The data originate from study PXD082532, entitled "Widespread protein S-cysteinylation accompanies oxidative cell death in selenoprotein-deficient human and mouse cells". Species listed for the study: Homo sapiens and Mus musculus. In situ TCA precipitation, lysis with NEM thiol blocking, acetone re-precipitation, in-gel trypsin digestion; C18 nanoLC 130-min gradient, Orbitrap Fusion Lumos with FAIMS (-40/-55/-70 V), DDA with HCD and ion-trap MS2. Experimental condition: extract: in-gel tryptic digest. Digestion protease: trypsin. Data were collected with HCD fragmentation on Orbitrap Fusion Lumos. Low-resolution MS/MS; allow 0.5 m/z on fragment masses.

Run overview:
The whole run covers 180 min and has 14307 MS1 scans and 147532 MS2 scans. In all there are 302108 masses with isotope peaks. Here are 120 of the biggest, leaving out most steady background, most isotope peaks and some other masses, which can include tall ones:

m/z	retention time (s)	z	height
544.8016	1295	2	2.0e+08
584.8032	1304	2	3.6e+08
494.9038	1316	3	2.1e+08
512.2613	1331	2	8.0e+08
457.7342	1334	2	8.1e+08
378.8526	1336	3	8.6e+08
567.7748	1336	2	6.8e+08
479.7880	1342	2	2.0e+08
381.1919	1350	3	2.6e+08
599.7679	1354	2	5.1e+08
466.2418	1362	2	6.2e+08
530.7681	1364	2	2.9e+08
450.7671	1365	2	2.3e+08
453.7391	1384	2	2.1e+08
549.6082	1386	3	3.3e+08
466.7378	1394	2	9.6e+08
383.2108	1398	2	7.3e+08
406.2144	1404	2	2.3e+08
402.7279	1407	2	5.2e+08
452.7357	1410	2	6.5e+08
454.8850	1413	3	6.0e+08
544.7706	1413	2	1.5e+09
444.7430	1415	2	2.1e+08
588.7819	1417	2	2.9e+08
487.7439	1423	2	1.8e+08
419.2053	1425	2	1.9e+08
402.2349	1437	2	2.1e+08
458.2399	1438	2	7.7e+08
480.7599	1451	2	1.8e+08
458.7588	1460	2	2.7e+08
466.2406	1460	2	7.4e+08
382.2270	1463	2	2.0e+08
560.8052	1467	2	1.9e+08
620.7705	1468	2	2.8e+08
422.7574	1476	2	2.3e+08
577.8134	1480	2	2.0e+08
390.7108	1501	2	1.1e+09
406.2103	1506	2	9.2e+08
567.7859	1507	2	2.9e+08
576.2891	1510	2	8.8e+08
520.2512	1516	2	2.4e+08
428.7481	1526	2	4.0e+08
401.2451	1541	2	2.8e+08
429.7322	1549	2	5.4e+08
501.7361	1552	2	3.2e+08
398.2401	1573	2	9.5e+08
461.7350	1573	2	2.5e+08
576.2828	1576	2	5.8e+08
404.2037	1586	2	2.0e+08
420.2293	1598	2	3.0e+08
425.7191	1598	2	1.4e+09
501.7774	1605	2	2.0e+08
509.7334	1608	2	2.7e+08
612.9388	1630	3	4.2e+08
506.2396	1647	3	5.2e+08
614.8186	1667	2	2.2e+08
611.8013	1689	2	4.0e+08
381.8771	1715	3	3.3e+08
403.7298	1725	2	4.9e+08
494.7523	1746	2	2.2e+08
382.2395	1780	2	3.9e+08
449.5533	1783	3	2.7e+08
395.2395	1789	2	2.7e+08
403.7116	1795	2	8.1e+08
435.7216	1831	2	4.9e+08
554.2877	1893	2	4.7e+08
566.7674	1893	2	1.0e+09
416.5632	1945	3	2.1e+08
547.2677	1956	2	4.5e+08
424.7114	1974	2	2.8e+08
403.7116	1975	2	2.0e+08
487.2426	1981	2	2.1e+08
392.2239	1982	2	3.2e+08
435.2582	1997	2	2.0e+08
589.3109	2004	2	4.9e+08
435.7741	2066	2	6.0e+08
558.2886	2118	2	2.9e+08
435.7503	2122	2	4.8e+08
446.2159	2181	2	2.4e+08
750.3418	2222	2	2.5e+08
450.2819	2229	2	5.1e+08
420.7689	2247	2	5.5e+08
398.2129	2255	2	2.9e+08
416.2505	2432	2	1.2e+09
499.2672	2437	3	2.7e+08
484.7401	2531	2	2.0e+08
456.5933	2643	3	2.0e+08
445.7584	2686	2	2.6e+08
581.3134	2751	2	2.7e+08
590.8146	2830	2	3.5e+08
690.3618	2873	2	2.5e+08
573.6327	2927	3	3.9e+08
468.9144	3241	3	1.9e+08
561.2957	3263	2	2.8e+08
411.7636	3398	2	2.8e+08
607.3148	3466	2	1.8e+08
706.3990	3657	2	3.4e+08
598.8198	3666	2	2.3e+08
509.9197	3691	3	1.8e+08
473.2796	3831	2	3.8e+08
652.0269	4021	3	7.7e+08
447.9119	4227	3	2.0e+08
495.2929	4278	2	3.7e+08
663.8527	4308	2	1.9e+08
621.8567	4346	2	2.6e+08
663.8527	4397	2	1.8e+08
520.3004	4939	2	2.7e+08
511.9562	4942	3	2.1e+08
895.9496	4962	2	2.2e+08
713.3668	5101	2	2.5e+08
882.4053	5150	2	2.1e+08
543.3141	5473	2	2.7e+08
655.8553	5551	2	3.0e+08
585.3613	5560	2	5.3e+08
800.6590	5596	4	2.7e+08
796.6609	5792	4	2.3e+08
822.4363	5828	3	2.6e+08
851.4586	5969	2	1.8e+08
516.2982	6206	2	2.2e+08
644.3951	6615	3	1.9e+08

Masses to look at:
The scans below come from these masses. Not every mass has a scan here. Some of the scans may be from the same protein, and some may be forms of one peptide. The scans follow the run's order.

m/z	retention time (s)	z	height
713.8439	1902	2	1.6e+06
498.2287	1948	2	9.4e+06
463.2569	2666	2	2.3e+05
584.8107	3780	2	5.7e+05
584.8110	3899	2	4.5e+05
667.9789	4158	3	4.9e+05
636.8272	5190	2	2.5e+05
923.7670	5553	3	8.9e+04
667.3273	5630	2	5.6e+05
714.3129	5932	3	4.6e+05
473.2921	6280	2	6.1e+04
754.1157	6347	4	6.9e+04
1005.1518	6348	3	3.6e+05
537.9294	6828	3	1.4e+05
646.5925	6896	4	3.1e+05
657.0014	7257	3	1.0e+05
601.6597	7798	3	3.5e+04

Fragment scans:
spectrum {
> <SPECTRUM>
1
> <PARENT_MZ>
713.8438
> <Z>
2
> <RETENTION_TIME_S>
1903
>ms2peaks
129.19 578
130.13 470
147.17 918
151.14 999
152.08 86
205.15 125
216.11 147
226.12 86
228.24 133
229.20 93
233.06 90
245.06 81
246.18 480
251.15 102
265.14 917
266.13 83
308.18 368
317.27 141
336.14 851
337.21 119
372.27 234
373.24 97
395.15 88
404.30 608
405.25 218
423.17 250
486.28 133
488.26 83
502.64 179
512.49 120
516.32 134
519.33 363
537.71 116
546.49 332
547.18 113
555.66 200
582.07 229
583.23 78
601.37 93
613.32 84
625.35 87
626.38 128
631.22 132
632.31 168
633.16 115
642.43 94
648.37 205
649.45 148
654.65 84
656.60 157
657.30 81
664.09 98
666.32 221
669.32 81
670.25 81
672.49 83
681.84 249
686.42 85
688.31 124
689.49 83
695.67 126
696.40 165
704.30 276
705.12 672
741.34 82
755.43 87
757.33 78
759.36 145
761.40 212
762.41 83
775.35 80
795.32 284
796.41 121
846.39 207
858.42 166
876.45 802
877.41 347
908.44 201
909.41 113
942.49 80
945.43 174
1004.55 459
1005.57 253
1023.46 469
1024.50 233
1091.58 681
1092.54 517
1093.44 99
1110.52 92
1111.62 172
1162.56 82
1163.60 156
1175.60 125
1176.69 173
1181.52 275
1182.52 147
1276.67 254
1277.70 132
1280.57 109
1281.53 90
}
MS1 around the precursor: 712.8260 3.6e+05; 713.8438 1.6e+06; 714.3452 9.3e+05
Leading candidate: no peptide assigned

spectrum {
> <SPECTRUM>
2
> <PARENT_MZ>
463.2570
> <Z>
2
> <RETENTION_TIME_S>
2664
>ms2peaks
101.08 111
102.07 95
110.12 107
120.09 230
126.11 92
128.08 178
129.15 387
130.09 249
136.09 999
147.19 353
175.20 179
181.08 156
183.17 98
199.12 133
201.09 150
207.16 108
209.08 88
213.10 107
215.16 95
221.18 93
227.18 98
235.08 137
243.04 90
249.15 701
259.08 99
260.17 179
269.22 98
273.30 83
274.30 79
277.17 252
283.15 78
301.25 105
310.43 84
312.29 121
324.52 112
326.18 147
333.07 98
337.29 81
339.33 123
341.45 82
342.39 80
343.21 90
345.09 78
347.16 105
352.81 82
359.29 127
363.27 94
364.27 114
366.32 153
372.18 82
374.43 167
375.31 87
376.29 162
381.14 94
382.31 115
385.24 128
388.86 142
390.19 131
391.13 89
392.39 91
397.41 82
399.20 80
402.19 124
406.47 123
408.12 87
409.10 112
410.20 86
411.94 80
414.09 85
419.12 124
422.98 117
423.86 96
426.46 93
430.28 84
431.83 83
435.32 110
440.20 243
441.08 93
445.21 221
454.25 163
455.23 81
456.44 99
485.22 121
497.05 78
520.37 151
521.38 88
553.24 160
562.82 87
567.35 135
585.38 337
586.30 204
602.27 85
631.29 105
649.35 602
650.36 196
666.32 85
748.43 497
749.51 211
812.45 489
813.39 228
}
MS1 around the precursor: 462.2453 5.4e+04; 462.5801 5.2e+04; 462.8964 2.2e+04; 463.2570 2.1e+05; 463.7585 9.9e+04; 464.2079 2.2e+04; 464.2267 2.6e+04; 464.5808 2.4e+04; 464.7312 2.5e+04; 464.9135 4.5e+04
Leading candidate: LYEM(ox)ILK (confidence 0.99)
Protein: ADP-ribosylation factor-like protein 4C (ARL4C, P56559, Homo sapiens) (or a close relative)
Assignments: 136.09 imm. Y, 249.15 a2, 649.35 y5, 812.45 y6, 129.15 y1-H2O, 147.19 y1, 277.17 b2, 813.39 y6 isotope, 650.36 y5 isotope, 260.17 y2, 454.25 precursor-H2O++, 553.24 b4, 520.37 y4, 666.32 b5

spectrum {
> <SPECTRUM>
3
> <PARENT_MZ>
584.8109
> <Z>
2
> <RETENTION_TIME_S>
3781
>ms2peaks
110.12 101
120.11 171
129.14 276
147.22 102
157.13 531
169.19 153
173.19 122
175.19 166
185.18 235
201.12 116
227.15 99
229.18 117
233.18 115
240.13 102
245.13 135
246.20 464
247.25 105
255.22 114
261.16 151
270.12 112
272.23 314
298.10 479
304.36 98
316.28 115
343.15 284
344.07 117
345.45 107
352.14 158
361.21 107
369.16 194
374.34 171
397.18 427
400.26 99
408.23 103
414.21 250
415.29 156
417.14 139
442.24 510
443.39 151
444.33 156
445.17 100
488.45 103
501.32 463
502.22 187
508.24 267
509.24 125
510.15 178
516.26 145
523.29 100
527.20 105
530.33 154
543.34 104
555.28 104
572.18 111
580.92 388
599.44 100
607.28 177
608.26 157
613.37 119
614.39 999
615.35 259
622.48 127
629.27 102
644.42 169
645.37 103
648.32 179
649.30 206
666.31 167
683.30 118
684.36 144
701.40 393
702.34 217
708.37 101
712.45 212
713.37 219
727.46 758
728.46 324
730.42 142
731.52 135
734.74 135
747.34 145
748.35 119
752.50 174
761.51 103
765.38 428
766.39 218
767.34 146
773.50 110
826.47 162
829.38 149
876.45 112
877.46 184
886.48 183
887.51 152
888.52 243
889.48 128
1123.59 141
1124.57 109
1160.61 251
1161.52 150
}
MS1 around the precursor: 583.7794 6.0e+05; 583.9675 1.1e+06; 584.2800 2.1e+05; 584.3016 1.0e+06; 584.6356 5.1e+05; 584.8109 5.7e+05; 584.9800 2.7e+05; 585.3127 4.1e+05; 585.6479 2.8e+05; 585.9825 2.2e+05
Leading candidate: C(nem)NVIITQPR (confidence 0.99)
Protein: ATP-dependent RNA helicase DHX30 (DHX30, Q7L2E3, Homo sapiens)
Assignments: 614.39 y5, 727.46 y6, 157.13 y1-H2O, 442.24 b3, 501.32 y4, 728.46 y6 isotope, 272.23 y2, 343.15 b2, 615.35 y5 isotope, 414.21 a3, 502.22 y4 isotope, 175.19 y1, 826.47 y7, 443.39 b3 isotope, 201.12 a1, 255.22 y2-NH3, 555.28 b4, 400.26 y3

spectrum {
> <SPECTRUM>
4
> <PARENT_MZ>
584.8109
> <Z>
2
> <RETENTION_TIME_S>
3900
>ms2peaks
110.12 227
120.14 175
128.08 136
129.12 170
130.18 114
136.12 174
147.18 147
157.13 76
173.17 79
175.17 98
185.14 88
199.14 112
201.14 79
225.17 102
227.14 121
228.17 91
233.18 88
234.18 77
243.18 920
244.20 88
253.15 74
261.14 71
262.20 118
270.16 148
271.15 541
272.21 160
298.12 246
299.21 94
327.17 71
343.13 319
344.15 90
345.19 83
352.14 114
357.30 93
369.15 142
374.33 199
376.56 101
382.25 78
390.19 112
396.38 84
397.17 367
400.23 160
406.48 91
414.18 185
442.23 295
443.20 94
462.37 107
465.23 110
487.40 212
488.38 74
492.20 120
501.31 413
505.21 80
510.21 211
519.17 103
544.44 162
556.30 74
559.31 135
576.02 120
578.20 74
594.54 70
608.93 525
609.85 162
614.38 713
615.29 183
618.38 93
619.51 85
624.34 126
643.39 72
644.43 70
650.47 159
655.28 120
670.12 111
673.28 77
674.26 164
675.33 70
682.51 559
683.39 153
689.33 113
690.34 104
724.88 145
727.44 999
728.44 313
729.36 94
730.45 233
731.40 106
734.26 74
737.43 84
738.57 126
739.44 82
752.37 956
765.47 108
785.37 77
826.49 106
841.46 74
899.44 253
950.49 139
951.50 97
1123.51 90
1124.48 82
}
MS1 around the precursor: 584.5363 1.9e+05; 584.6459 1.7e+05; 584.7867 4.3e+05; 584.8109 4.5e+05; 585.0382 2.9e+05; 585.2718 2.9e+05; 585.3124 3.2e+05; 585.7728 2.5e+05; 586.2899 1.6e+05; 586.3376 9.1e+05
The same precursor as scan 3, but 2 min later. Shared peaks include that scan's b3, y1, y2, y3, y4, y5, y6 and y7.
Leading candidate: C(nem)NVIITQPR (confidence 0.99)
Protein: ATP-dependent RNA helicase DHX30 (DHX30, Q7L2E3, Homo sapiens)
Assignments: 727.44 y6, 752.37 b6-NH3, 614.38 y5, 501.31 y4, 343.13 b2, 728.44 y6 isotope, 442.23 b3, 414.18 a3, 615.29 y5 isotope, 272.21 y2, 400.23 y3, 576.02 precursor-H2O++, 826.49 y7, 175.17 y1, 443.20 b3 isotope, 201.14 a1, 382.25 y3-H2O, 157.13 y1-H2O

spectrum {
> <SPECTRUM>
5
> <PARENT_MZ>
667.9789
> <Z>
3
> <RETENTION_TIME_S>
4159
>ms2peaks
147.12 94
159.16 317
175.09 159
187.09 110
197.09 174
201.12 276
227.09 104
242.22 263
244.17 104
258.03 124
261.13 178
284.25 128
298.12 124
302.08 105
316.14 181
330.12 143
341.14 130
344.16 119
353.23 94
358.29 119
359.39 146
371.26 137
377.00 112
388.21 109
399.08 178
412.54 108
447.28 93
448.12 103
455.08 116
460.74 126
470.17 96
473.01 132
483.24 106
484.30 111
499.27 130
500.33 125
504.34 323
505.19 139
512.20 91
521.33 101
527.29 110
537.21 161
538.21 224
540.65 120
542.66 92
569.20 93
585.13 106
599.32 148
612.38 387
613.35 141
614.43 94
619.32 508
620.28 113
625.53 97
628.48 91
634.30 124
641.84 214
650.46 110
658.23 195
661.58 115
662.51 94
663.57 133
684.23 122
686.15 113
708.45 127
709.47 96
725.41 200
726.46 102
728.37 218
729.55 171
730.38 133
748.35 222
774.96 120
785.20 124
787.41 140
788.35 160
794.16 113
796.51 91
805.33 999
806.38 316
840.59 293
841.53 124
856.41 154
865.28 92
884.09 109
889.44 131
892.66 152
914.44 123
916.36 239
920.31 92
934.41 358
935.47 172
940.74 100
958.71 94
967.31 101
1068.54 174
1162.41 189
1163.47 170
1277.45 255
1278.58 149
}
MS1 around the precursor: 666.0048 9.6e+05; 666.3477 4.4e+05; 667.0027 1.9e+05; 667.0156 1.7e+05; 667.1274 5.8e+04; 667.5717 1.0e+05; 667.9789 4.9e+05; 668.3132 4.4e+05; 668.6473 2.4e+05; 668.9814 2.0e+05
Leading candidate: LKEQLLDC(nem)EGEDGWNK (confidence 0.99)
Protein: E3 SUMO-protein ligase RanBP2 (RANBP2, P49792, Homo sapiens) (or a close relative)
Assignments: 805.33 y7, 619.32 y5, 612.38 b5, 934.41 y8, 504.34 y4, 159.16 imm. W, 806.38 y7 isotope, 840.59 b7, 242.22 b2, 1277.45 y10, 748.35 y6, 725.41 b6, 1162.41 y9, 261.13 y2, 1068.54 b8, 935.47 y8 isotope, 1163.47 y9 isotope, 788.35 y7-NH3, 1278.58 y10 isotope, 599.32 b9++, 613.35 b5 isotope, 505.19 y4 isotope, 371.26 b3, 499.27 b4, 708.45 b6-NH3, 841.53 b7 isotope, 620.28 y5 isotope, 244.17 y2-NH3, 726.46 b6 isotope, 147.12 y1, 353.23 b3-H2O, 447.28 y3

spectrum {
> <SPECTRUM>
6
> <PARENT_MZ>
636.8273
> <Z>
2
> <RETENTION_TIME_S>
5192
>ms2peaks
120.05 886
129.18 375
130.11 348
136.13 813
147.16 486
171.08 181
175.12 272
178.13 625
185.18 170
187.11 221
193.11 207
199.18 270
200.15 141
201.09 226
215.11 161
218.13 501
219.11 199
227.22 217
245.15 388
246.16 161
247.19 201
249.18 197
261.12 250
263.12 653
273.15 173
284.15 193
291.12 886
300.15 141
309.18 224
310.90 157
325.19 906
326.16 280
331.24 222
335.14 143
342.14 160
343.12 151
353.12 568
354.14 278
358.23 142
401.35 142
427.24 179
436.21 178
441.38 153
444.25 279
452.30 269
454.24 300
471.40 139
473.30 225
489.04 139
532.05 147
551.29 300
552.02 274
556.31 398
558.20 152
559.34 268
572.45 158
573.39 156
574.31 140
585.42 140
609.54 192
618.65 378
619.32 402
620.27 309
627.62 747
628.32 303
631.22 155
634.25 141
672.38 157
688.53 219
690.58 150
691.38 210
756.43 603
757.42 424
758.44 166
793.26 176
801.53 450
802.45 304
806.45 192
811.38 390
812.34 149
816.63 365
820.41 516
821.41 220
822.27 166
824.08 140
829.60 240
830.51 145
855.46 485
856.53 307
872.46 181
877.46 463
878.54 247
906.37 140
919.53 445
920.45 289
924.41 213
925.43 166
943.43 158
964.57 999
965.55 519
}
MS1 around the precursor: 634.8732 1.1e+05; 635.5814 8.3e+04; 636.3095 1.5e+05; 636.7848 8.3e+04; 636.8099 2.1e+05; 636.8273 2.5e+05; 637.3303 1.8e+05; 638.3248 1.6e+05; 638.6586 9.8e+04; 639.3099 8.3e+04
Leading candidate: (ac)-EHYLEDILAK (confidence 0.75); something unlisted (confidence 0.25)
Protein: ATP-dependent RNA helicase DHX30 (DHX30, Q7L2E3, Homo sapiens), if the peptide is right
Assignments: 964.57 y8, 291.12 b2-H2O, 136.13 imm. Y, 627.62 precursor-H2O++, 965.55 y8 isotope, 218.13 y2, 147.16 y1, 801.53 y7, 129.18 y1-H2O, 454.24 b3-H2O, 551.29 y9++, 444.25 y4 or a3, 559.34 y5, 309.18 b2, 331.24 y3, 688.53 y6, 924.41 b7-H2O, 585.42 b4

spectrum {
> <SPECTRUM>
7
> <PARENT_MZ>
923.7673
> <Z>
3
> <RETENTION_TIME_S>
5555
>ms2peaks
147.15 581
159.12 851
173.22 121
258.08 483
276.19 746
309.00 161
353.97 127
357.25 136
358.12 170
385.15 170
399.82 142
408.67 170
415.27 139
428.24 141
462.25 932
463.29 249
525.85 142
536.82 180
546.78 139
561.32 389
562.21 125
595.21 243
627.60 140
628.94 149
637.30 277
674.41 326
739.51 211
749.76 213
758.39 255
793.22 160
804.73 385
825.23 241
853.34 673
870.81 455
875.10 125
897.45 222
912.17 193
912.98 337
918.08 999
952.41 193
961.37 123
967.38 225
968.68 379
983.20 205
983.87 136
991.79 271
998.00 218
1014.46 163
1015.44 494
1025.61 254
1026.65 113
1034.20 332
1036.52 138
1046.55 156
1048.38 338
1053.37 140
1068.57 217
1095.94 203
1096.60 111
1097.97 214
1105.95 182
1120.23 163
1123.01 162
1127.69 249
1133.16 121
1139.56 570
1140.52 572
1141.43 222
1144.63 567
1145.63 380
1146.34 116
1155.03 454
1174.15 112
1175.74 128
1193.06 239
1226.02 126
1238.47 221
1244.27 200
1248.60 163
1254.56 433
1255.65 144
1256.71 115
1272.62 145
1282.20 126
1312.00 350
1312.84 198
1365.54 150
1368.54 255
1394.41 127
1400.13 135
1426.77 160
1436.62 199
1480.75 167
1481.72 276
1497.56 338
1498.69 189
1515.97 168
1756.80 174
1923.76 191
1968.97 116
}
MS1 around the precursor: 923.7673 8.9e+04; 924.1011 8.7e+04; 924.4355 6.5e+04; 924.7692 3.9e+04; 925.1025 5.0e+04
Leading candidate: C(nem)RPLEENTADNEKEC(nem)IIVWEK (confidence 0.99)
Protein: E3 SUMO-protein ligase RanBP2 (RANBP2, P49792, Homo sapiens)
Assignments: 918.08 precursor-H2O+++, 462.25 y3, 159.12 imm. W, 276.19 y2, 853.34 b6, 147.15 y1, 1139.56 b9, 1144.63 y8, 1015.44 y7, 1155.03 b18++, 1254.56 b10, 561.32 y4, 1145.63 y8 isotope, 1312.00 b20++, 1048.38 b16++, 1497.56 b12, 674.41 y5, 991.79 b15++, 1368.54 b11, 758.39 y11++, 463.29 y3 isotope, 595.21 b4, 1193.06 y19++, 967.38 b7, 1068.57 b8, 1498.69 b12 isotope, 385.15 b2, 1014.46 y16-H2O++, 1272.62 y9, 357.25 a2, 562.21 y4 isotope

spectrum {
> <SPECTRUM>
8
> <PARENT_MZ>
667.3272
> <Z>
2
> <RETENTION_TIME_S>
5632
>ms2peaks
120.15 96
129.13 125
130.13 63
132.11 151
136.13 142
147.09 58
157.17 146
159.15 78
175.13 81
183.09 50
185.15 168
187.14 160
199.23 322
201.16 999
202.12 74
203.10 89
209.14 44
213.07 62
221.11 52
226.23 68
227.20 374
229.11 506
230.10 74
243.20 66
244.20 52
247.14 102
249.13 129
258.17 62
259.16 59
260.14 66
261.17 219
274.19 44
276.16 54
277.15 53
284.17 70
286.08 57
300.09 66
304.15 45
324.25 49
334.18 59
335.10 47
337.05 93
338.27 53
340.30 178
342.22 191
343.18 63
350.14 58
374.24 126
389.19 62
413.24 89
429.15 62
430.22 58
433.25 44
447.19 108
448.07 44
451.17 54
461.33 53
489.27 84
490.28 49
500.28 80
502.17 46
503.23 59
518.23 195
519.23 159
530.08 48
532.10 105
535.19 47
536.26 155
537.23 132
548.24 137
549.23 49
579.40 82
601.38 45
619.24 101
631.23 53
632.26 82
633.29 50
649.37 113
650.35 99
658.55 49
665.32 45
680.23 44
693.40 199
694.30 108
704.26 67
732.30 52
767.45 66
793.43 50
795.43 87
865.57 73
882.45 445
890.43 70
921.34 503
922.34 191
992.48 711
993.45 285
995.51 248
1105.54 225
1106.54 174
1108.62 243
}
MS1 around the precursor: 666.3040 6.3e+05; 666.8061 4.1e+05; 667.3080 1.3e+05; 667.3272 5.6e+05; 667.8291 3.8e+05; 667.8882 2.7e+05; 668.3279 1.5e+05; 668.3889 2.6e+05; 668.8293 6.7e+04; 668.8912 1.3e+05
Leading candidate: DIIAC(nem)GFDINK (confidence 0.99)
Protein: Tryptophan--tRNA ligase, cytoplasmic (WARS1, P23381, Homo sapiens)
Assignments: 201.16 a2, 992.48 y8, 229.11 b2, 921.34 y7, 993.45 y8 isotope, 1105.54 y9, 261.17 y2, 693.40 y6, 922.34 y7 isotope, 342.22 b3, 1106.54 y9 isotope, 374.24 y3, 129.13 y1-H2O, 694.30 y6 isotope, 120.15 imm. F, 413.24 b4, 489.27 y4, 243.20 y2-H2O, 147.09 y1, 324.25 b3-H2O, 680.23 b6-H2O

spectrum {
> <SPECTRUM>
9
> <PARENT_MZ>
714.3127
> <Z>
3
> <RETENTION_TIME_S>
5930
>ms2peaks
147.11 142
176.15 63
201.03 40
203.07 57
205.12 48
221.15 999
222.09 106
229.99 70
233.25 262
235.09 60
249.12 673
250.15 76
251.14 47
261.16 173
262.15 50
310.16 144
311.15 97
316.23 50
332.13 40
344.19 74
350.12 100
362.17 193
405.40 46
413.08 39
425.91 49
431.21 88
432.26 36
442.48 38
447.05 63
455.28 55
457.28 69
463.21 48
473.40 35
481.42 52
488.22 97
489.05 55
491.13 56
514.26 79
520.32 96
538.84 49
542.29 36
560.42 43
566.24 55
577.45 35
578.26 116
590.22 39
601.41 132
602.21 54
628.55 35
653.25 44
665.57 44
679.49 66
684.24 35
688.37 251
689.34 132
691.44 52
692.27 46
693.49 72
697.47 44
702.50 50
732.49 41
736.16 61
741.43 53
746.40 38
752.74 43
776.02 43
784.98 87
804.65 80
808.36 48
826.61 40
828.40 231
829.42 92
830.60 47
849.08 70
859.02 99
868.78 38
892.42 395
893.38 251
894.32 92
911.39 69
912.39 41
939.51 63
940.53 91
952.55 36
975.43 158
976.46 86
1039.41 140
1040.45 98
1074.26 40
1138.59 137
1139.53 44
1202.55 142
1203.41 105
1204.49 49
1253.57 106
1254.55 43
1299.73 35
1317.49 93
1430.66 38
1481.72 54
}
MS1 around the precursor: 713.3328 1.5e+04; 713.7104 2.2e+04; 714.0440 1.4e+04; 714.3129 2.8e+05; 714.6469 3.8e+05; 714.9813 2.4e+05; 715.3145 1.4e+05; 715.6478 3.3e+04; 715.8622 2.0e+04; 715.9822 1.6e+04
Leading candidate: TFIFSDLDYM(ox)GM(ox)SSGFYK (confidence 0.99)
Protein: Tryptophan--tRNA ligase, cytoplasmic (WARS1, P23381, Homo sapiens)
Assignments: 221.15 a2, 249.12 b2, 892.42 y8, 688.37 y6, 893.38 y8 isotope, 362.17 b3, 310.16 y2, 147.11 y1, 1202.55 y10, 1039.41 y9, 601.41 y5, 689.34 y6 isotope, 578.26 b5-H2O, 1203.41 y10 isotope, 1040.45 y9 isotope, 520.32 y9++, 1317.49 y11, 514.26 y4, 344.19 b3-H2O, 457.28 y3, 939.51 b8, 1430.66 y12

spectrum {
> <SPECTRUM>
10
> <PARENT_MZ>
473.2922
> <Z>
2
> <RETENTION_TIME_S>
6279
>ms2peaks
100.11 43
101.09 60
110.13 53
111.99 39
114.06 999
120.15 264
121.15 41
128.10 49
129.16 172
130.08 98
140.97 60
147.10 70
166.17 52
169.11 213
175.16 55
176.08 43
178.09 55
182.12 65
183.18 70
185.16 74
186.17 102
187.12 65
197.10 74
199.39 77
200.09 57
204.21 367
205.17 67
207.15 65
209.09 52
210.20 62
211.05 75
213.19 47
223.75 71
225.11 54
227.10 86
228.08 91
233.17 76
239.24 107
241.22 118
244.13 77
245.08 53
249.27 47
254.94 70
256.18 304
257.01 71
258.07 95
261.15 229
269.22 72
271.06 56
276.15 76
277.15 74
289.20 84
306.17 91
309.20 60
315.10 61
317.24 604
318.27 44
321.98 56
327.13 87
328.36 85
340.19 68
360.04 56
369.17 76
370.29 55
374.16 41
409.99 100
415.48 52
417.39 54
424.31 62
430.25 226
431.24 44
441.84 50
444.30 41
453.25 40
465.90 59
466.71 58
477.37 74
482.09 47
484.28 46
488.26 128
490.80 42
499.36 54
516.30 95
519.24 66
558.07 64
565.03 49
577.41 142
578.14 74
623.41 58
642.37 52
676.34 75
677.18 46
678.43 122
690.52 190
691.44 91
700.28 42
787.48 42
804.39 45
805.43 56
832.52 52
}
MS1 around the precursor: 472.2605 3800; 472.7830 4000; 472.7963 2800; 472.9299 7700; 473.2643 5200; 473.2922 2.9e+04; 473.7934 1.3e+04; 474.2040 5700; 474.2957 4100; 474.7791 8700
Leading candidate: LLAAFPVSK (confidence 0.90)
Protein: Pleckstrin homology domain-containing family G member 1 (PLEKHG1, Q9ULL1, Homo sapiens)
Assignments: 120.15 imm. F, 430.25 y4, 129.16 y1-H2O, 577.41 y5, 516.30 b5, 227.10 b2, 289.20 y5++, 369.17 b4, 147.10 y1, 209.09 b2-H2O, 832.52 y8, 431.24 y4 isotope

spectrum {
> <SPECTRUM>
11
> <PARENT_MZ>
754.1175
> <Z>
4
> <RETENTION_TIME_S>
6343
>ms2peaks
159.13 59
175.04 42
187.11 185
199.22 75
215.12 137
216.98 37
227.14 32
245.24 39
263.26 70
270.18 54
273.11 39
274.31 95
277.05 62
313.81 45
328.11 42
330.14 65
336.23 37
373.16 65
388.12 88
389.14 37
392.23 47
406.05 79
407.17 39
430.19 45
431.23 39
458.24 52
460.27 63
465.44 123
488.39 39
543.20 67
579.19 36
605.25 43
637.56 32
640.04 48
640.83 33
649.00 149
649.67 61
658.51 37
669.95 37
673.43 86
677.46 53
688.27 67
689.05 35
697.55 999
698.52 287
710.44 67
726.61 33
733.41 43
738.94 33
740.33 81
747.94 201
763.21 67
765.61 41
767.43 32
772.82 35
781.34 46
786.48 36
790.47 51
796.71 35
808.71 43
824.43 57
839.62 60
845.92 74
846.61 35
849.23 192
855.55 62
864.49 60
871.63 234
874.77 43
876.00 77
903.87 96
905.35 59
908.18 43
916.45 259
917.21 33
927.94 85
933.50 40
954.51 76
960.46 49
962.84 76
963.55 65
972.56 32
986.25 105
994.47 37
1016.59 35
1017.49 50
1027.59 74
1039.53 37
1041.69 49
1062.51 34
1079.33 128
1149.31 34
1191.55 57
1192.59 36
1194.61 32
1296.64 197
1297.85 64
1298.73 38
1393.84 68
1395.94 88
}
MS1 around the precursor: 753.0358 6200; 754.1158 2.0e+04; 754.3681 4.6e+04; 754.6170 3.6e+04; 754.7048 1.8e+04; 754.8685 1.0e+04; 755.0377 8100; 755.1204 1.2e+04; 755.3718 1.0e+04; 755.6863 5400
Leading candidate: DVDWGEVDYLIVDTPPGTSDEHLSVVR (confidence 0.99)
Protein: Cytosolic Fe-S cluster assembly factor NUBP1 (NUBP1, P53384, Homo sapiens)
Assignments: 697.55 y13++, 916.45 b8, 747.94 y14++, 1296.64 y12, 187.11 a2 or y3++, 649.00 y12++, 215.12 b2, 1079.33 b9 or b20-H2O++, 465.44 y13+++, 274.31 y2, 954.51 y8, 1393.84 y13, 710.44 y6, 330.14 b3, 460.27 y4, 839.62 y7, 159.13 imm. W, 175.04 y1

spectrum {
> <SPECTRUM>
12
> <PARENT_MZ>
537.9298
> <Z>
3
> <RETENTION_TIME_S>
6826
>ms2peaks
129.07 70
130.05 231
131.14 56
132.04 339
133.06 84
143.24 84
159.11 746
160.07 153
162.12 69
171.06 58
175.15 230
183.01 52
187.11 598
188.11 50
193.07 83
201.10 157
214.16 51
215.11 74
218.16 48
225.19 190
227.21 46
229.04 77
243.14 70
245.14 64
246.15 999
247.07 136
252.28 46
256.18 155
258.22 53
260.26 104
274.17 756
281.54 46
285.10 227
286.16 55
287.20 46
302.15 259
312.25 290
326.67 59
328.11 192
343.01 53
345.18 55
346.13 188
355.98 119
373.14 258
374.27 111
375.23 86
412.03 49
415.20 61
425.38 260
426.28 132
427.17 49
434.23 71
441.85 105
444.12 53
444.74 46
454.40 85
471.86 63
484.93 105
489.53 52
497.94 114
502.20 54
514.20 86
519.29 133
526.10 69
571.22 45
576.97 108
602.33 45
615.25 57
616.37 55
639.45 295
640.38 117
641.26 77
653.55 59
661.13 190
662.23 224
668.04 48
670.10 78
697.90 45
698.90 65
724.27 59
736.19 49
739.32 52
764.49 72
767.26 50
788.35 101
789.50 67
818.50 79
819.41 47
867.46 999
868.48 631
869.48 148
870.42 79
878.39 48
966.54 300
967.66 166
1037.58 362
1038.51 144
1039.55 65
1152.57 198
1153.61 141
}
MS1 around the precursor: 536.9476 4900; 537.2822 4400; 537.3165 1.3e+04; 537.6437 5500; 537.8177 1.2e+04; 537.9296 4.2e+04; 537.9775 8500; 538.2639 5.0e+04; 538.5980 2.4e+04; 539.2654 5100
Leading candidate: SWWDAVC(nem)TLIHR (confidence 0.99)
Protein: E3 SUMO-protein ligase RanBP2 (RANBP2, P49792, Homo sapiens) (or a close relative)
Assignments: 867.46 y6, 246.15 a2, 274.17 b2, 159.11 imm. W, 868.48 y6 isotope, 1037.58 y8, 966.54 y7, 639.45 y5, 312.25 y2, 425.38 y3, 373.14 b6++, 175.15 y1, 1152.57 y9, 967.66 y7 isotope, 256.18 b2-H2O, 1038.51 y8 isotope, 1153.61 y9 isotope, 519.29 y8++, 640.38 y5 isotope, 576.97 y9++, 670.10 y10++, 434.23 y6++

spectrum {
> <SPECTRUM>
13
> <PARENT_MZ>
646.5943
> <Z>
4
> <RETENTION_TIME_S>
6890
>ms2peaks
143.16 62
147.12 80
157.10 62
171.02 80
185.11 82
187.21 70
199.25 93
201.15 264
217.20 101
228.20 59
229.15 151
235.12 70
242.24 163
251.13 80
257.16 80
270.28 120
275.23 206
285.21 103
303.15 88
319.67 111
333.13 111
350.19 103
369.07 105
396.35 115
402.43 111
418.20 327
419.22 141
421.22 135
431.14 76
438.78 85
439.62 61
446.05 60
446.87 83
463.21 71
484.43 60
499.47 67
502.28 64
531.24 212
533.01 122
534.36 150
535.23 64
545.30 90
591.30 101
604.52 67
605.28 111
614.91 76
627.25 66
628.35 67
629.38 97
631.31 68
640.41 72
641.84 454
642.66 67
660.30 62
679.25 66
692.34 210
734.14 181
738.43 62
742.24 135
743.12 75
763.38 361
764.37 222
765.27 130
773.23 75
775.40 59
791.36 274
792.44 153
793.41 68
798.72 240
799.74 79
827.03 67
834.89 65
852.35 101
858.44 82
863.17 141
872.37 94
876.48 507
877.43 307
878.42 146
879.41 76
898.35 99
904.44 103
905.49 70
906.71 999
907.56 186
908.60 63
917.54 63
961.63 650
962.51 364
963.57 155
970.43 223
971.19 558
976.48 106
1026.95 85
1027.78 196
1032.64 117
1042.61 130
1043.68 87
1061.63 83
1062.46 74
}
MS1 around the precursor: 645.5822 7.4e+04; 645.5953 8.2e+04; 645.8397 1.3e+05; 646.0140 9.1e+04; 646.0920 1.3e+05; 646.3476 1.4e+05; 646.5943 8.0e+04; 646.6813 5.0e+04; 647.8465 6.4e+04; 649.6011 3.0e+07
Leading candidate: (ac)-LFDLIQSELYVRPDDVHVNIR (confidence 0.85); something unlisted (confidence 0.15)
Protein: E3 SUMO-protein ligase RanBP2 (RANBP2, P49792, Homo sapiens) (or a close relative)
Assignments: 906.71 y15++, 961.63 y16-H2O++, 418.20 b3, 798.72 y13++, 970.43 y16++ or b8-H2O, 531.24 b4, 275.23 a2, 863.17 y14++, 742.24 y12++, 533.01 y9++ or y13+++, 270.28 y2-H2O, 402.43 y3, 285.21 b2-H2O, 852.35 y7, 303.15 b2, 1026.95 y17++, 157.10 y1-H2O, 660.30 y11++

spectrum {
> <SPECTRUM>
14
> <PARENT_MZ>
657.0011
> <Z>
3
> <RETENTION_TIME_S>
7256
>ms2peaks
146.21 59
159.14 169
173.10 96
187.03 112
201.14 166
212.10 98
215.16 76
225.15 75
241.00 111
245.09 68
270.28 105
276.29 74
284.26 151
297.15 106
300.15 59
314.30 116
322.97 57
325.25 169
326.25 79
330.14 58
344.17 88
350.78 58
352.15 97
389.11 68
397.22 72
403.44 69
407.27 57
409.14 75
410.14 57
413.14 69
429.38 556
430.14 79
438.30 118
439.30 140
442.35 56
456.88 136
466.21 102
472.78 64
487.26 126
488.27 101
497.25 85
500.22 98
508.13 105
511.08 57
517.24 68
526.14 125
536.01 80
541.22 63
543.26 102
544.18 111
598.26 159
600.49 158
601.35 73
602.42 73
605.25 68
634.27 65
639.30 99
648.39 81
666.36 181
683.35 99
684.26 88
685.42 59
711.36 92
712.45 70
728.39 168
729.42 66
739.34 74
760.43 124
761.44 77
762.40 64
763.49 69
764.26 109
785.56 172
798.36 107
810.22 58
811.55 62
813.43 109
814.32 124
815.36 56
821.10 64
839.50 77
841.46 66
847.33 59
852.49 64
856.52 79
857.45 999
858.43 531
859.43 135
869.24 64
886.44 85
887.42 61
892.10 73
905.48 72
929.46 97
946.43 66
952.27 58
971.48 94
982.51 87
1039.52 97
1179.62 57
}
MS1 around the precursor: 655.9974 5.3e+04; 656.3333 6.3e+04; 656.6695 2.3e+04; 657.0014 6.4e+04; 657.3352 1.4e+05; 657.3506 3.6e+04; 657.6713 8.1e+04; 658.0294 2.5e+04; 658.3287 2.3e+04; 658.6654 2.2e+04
Leading candidate: GEPGGILC(nem)FLPGWQEIK (confidence 0.99)
Protein: ATP-dependent RNA helicase DHX30 (DHX30, Q7L2E3, Homo sapiens)
Assignments: 857.45 y7, 429.38 y7++, 858.43 y7 isotope, 159.14 imm. W, 284.26 b3, 760.43 y6, 187.03 b2, 500.22 b9++ or y4-NH3, 839.50 y7-H2O, 761.44 y6 isotope, 892.10 y15++, 517.24 y4, 389.11 y3, 852.49 b8

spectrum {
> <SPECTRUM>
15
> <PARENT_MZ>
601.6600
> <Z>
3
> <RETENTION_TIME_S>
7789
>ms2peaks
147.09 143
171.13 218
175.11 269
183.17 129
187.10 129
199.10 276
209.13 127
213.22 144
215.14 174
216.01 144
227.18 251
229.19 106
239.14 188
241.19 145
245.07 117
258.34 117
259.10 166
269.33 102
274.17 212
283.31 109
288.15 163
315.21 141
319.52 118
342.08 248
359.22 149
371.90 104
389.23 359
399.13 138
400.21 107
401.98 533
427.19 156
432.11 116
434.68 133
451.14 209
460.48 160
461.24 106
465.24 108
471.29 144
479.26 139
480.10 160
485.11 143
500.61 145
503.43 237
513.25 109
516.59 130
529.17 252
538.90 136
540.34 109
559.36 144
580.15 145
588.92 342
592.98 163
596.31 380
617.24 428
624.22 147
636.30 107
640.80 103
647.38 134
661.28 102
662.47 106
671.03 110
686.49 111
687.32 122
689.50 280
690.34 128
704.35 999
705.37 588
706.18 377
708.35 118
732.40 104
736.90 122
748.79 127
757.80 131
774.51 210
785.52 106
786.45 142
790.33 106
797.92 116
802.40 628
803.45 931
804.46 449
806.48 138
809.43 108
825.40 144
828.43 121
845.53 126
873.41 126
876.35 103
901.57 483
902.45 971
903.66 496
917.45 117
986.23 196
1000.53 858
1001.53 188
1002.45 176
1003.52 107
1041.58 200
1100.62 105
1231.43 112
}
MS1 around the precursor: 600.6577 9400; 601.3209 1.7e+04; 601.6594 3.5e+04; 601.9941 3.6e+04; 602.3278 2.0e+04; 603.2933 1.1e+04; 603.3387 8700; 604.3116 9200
Leading candidate: C(nem)LHPLLVVVSC(nem)LTR (confidence 0.99)
Protein: ATP-dependent RNA helicase DHX30 (DHX30, Q7L2E3, Homo sapiens)
Assignments: 704.35 y5, 902.45 y7, 803.45 y6, 1000.53 b8, 802.40 b6, 705.37 y5 isotope, 401.98 b6++, 901.57 b7, 804.46 y6 isotope, 617.24 y4, 389.23 y3, 175.11 y1, 342.08 b2, 451.14 b7++ or a3, 259.10 y2-NH3, 479.26 b3, 687.32 y5-NH3, 661.28 a5

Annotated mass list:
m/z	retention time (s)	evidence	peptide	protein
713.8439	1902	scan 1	unknown	-
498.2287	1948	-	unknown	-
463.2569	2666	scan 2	LYEM(ox)ILK	ARL4C (or a close relative)
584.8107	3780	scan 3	C(nem)NVIITQPR	DHX30
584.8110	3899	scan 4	C(nem)NVIITQPR	DHX30
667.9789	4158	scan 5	LKEQLLDC(nem)EGEDGWNK	RANBP2 (or a close relative)
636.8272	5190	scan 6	(ac)-EHYLEDILAK (uncertain)	DHX30, if the peptide is right
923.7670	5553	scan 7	C(nem)RPLEENTADNEKEC(nem)IIVWEK	RANBP2
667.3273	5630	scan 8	DIIAC(nem)GFDINK	WARS1
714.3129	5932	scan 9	TFIFSDLDYM(ox)GM(ox)SSGFYK	WARS1
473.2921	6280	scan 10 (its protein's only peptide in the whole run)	LLAAFPVSK	PLEKHG1 (rests on one peptide)
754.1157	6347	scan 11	DVDWGEVDYLIVDTPPGTSDEHLSVVR	NUBP1
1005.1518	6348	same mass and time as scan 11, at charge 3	DVDWGEVDYLIVDTPPGTSDEHLSVVR	NUBP1
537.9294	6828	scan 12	SWWDAVC(nem)TLIHR	RANBP2 (or a close relative)
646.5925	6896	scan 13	(ac)-LFDLIQSELYVRPDDVHVNIR	RANBP2 (or a close relative)
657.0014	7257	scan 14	GEPGGILC(nem)FLPGWQEIK	DHX30
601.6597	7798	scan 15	C(nem)LHPLLVVVSC(nem)LTR	DHX30

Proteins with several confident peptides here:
- Scans 3, 4, 14 and 15: 3 peptides of ATP-dependent RNA helicase DHX30 (DHX30, Q7L2E3, Homo sapiens). These scans cover residues 484-492, 666-682 and 895-908 of its 1194 residues. Scan 6 may belong here too.
- Scans 5, 7, 12 and 13: 4 peptides of E3 SUMO-protein ligase RanBP2 (RANBP2, P49792, Homo sapiens). These scans cover residues 134-170, 530-541 and 2696-2716 of its 3224 residues. 3 of the peptides could also come from a close relative.
- Scans 8 and 9: 2 peptides of Tryptophan--tRNA ligase, cytoplasmic (WARS1, P23381, Homo sapiens). These scans cover residues 221-249 of its 471 residues.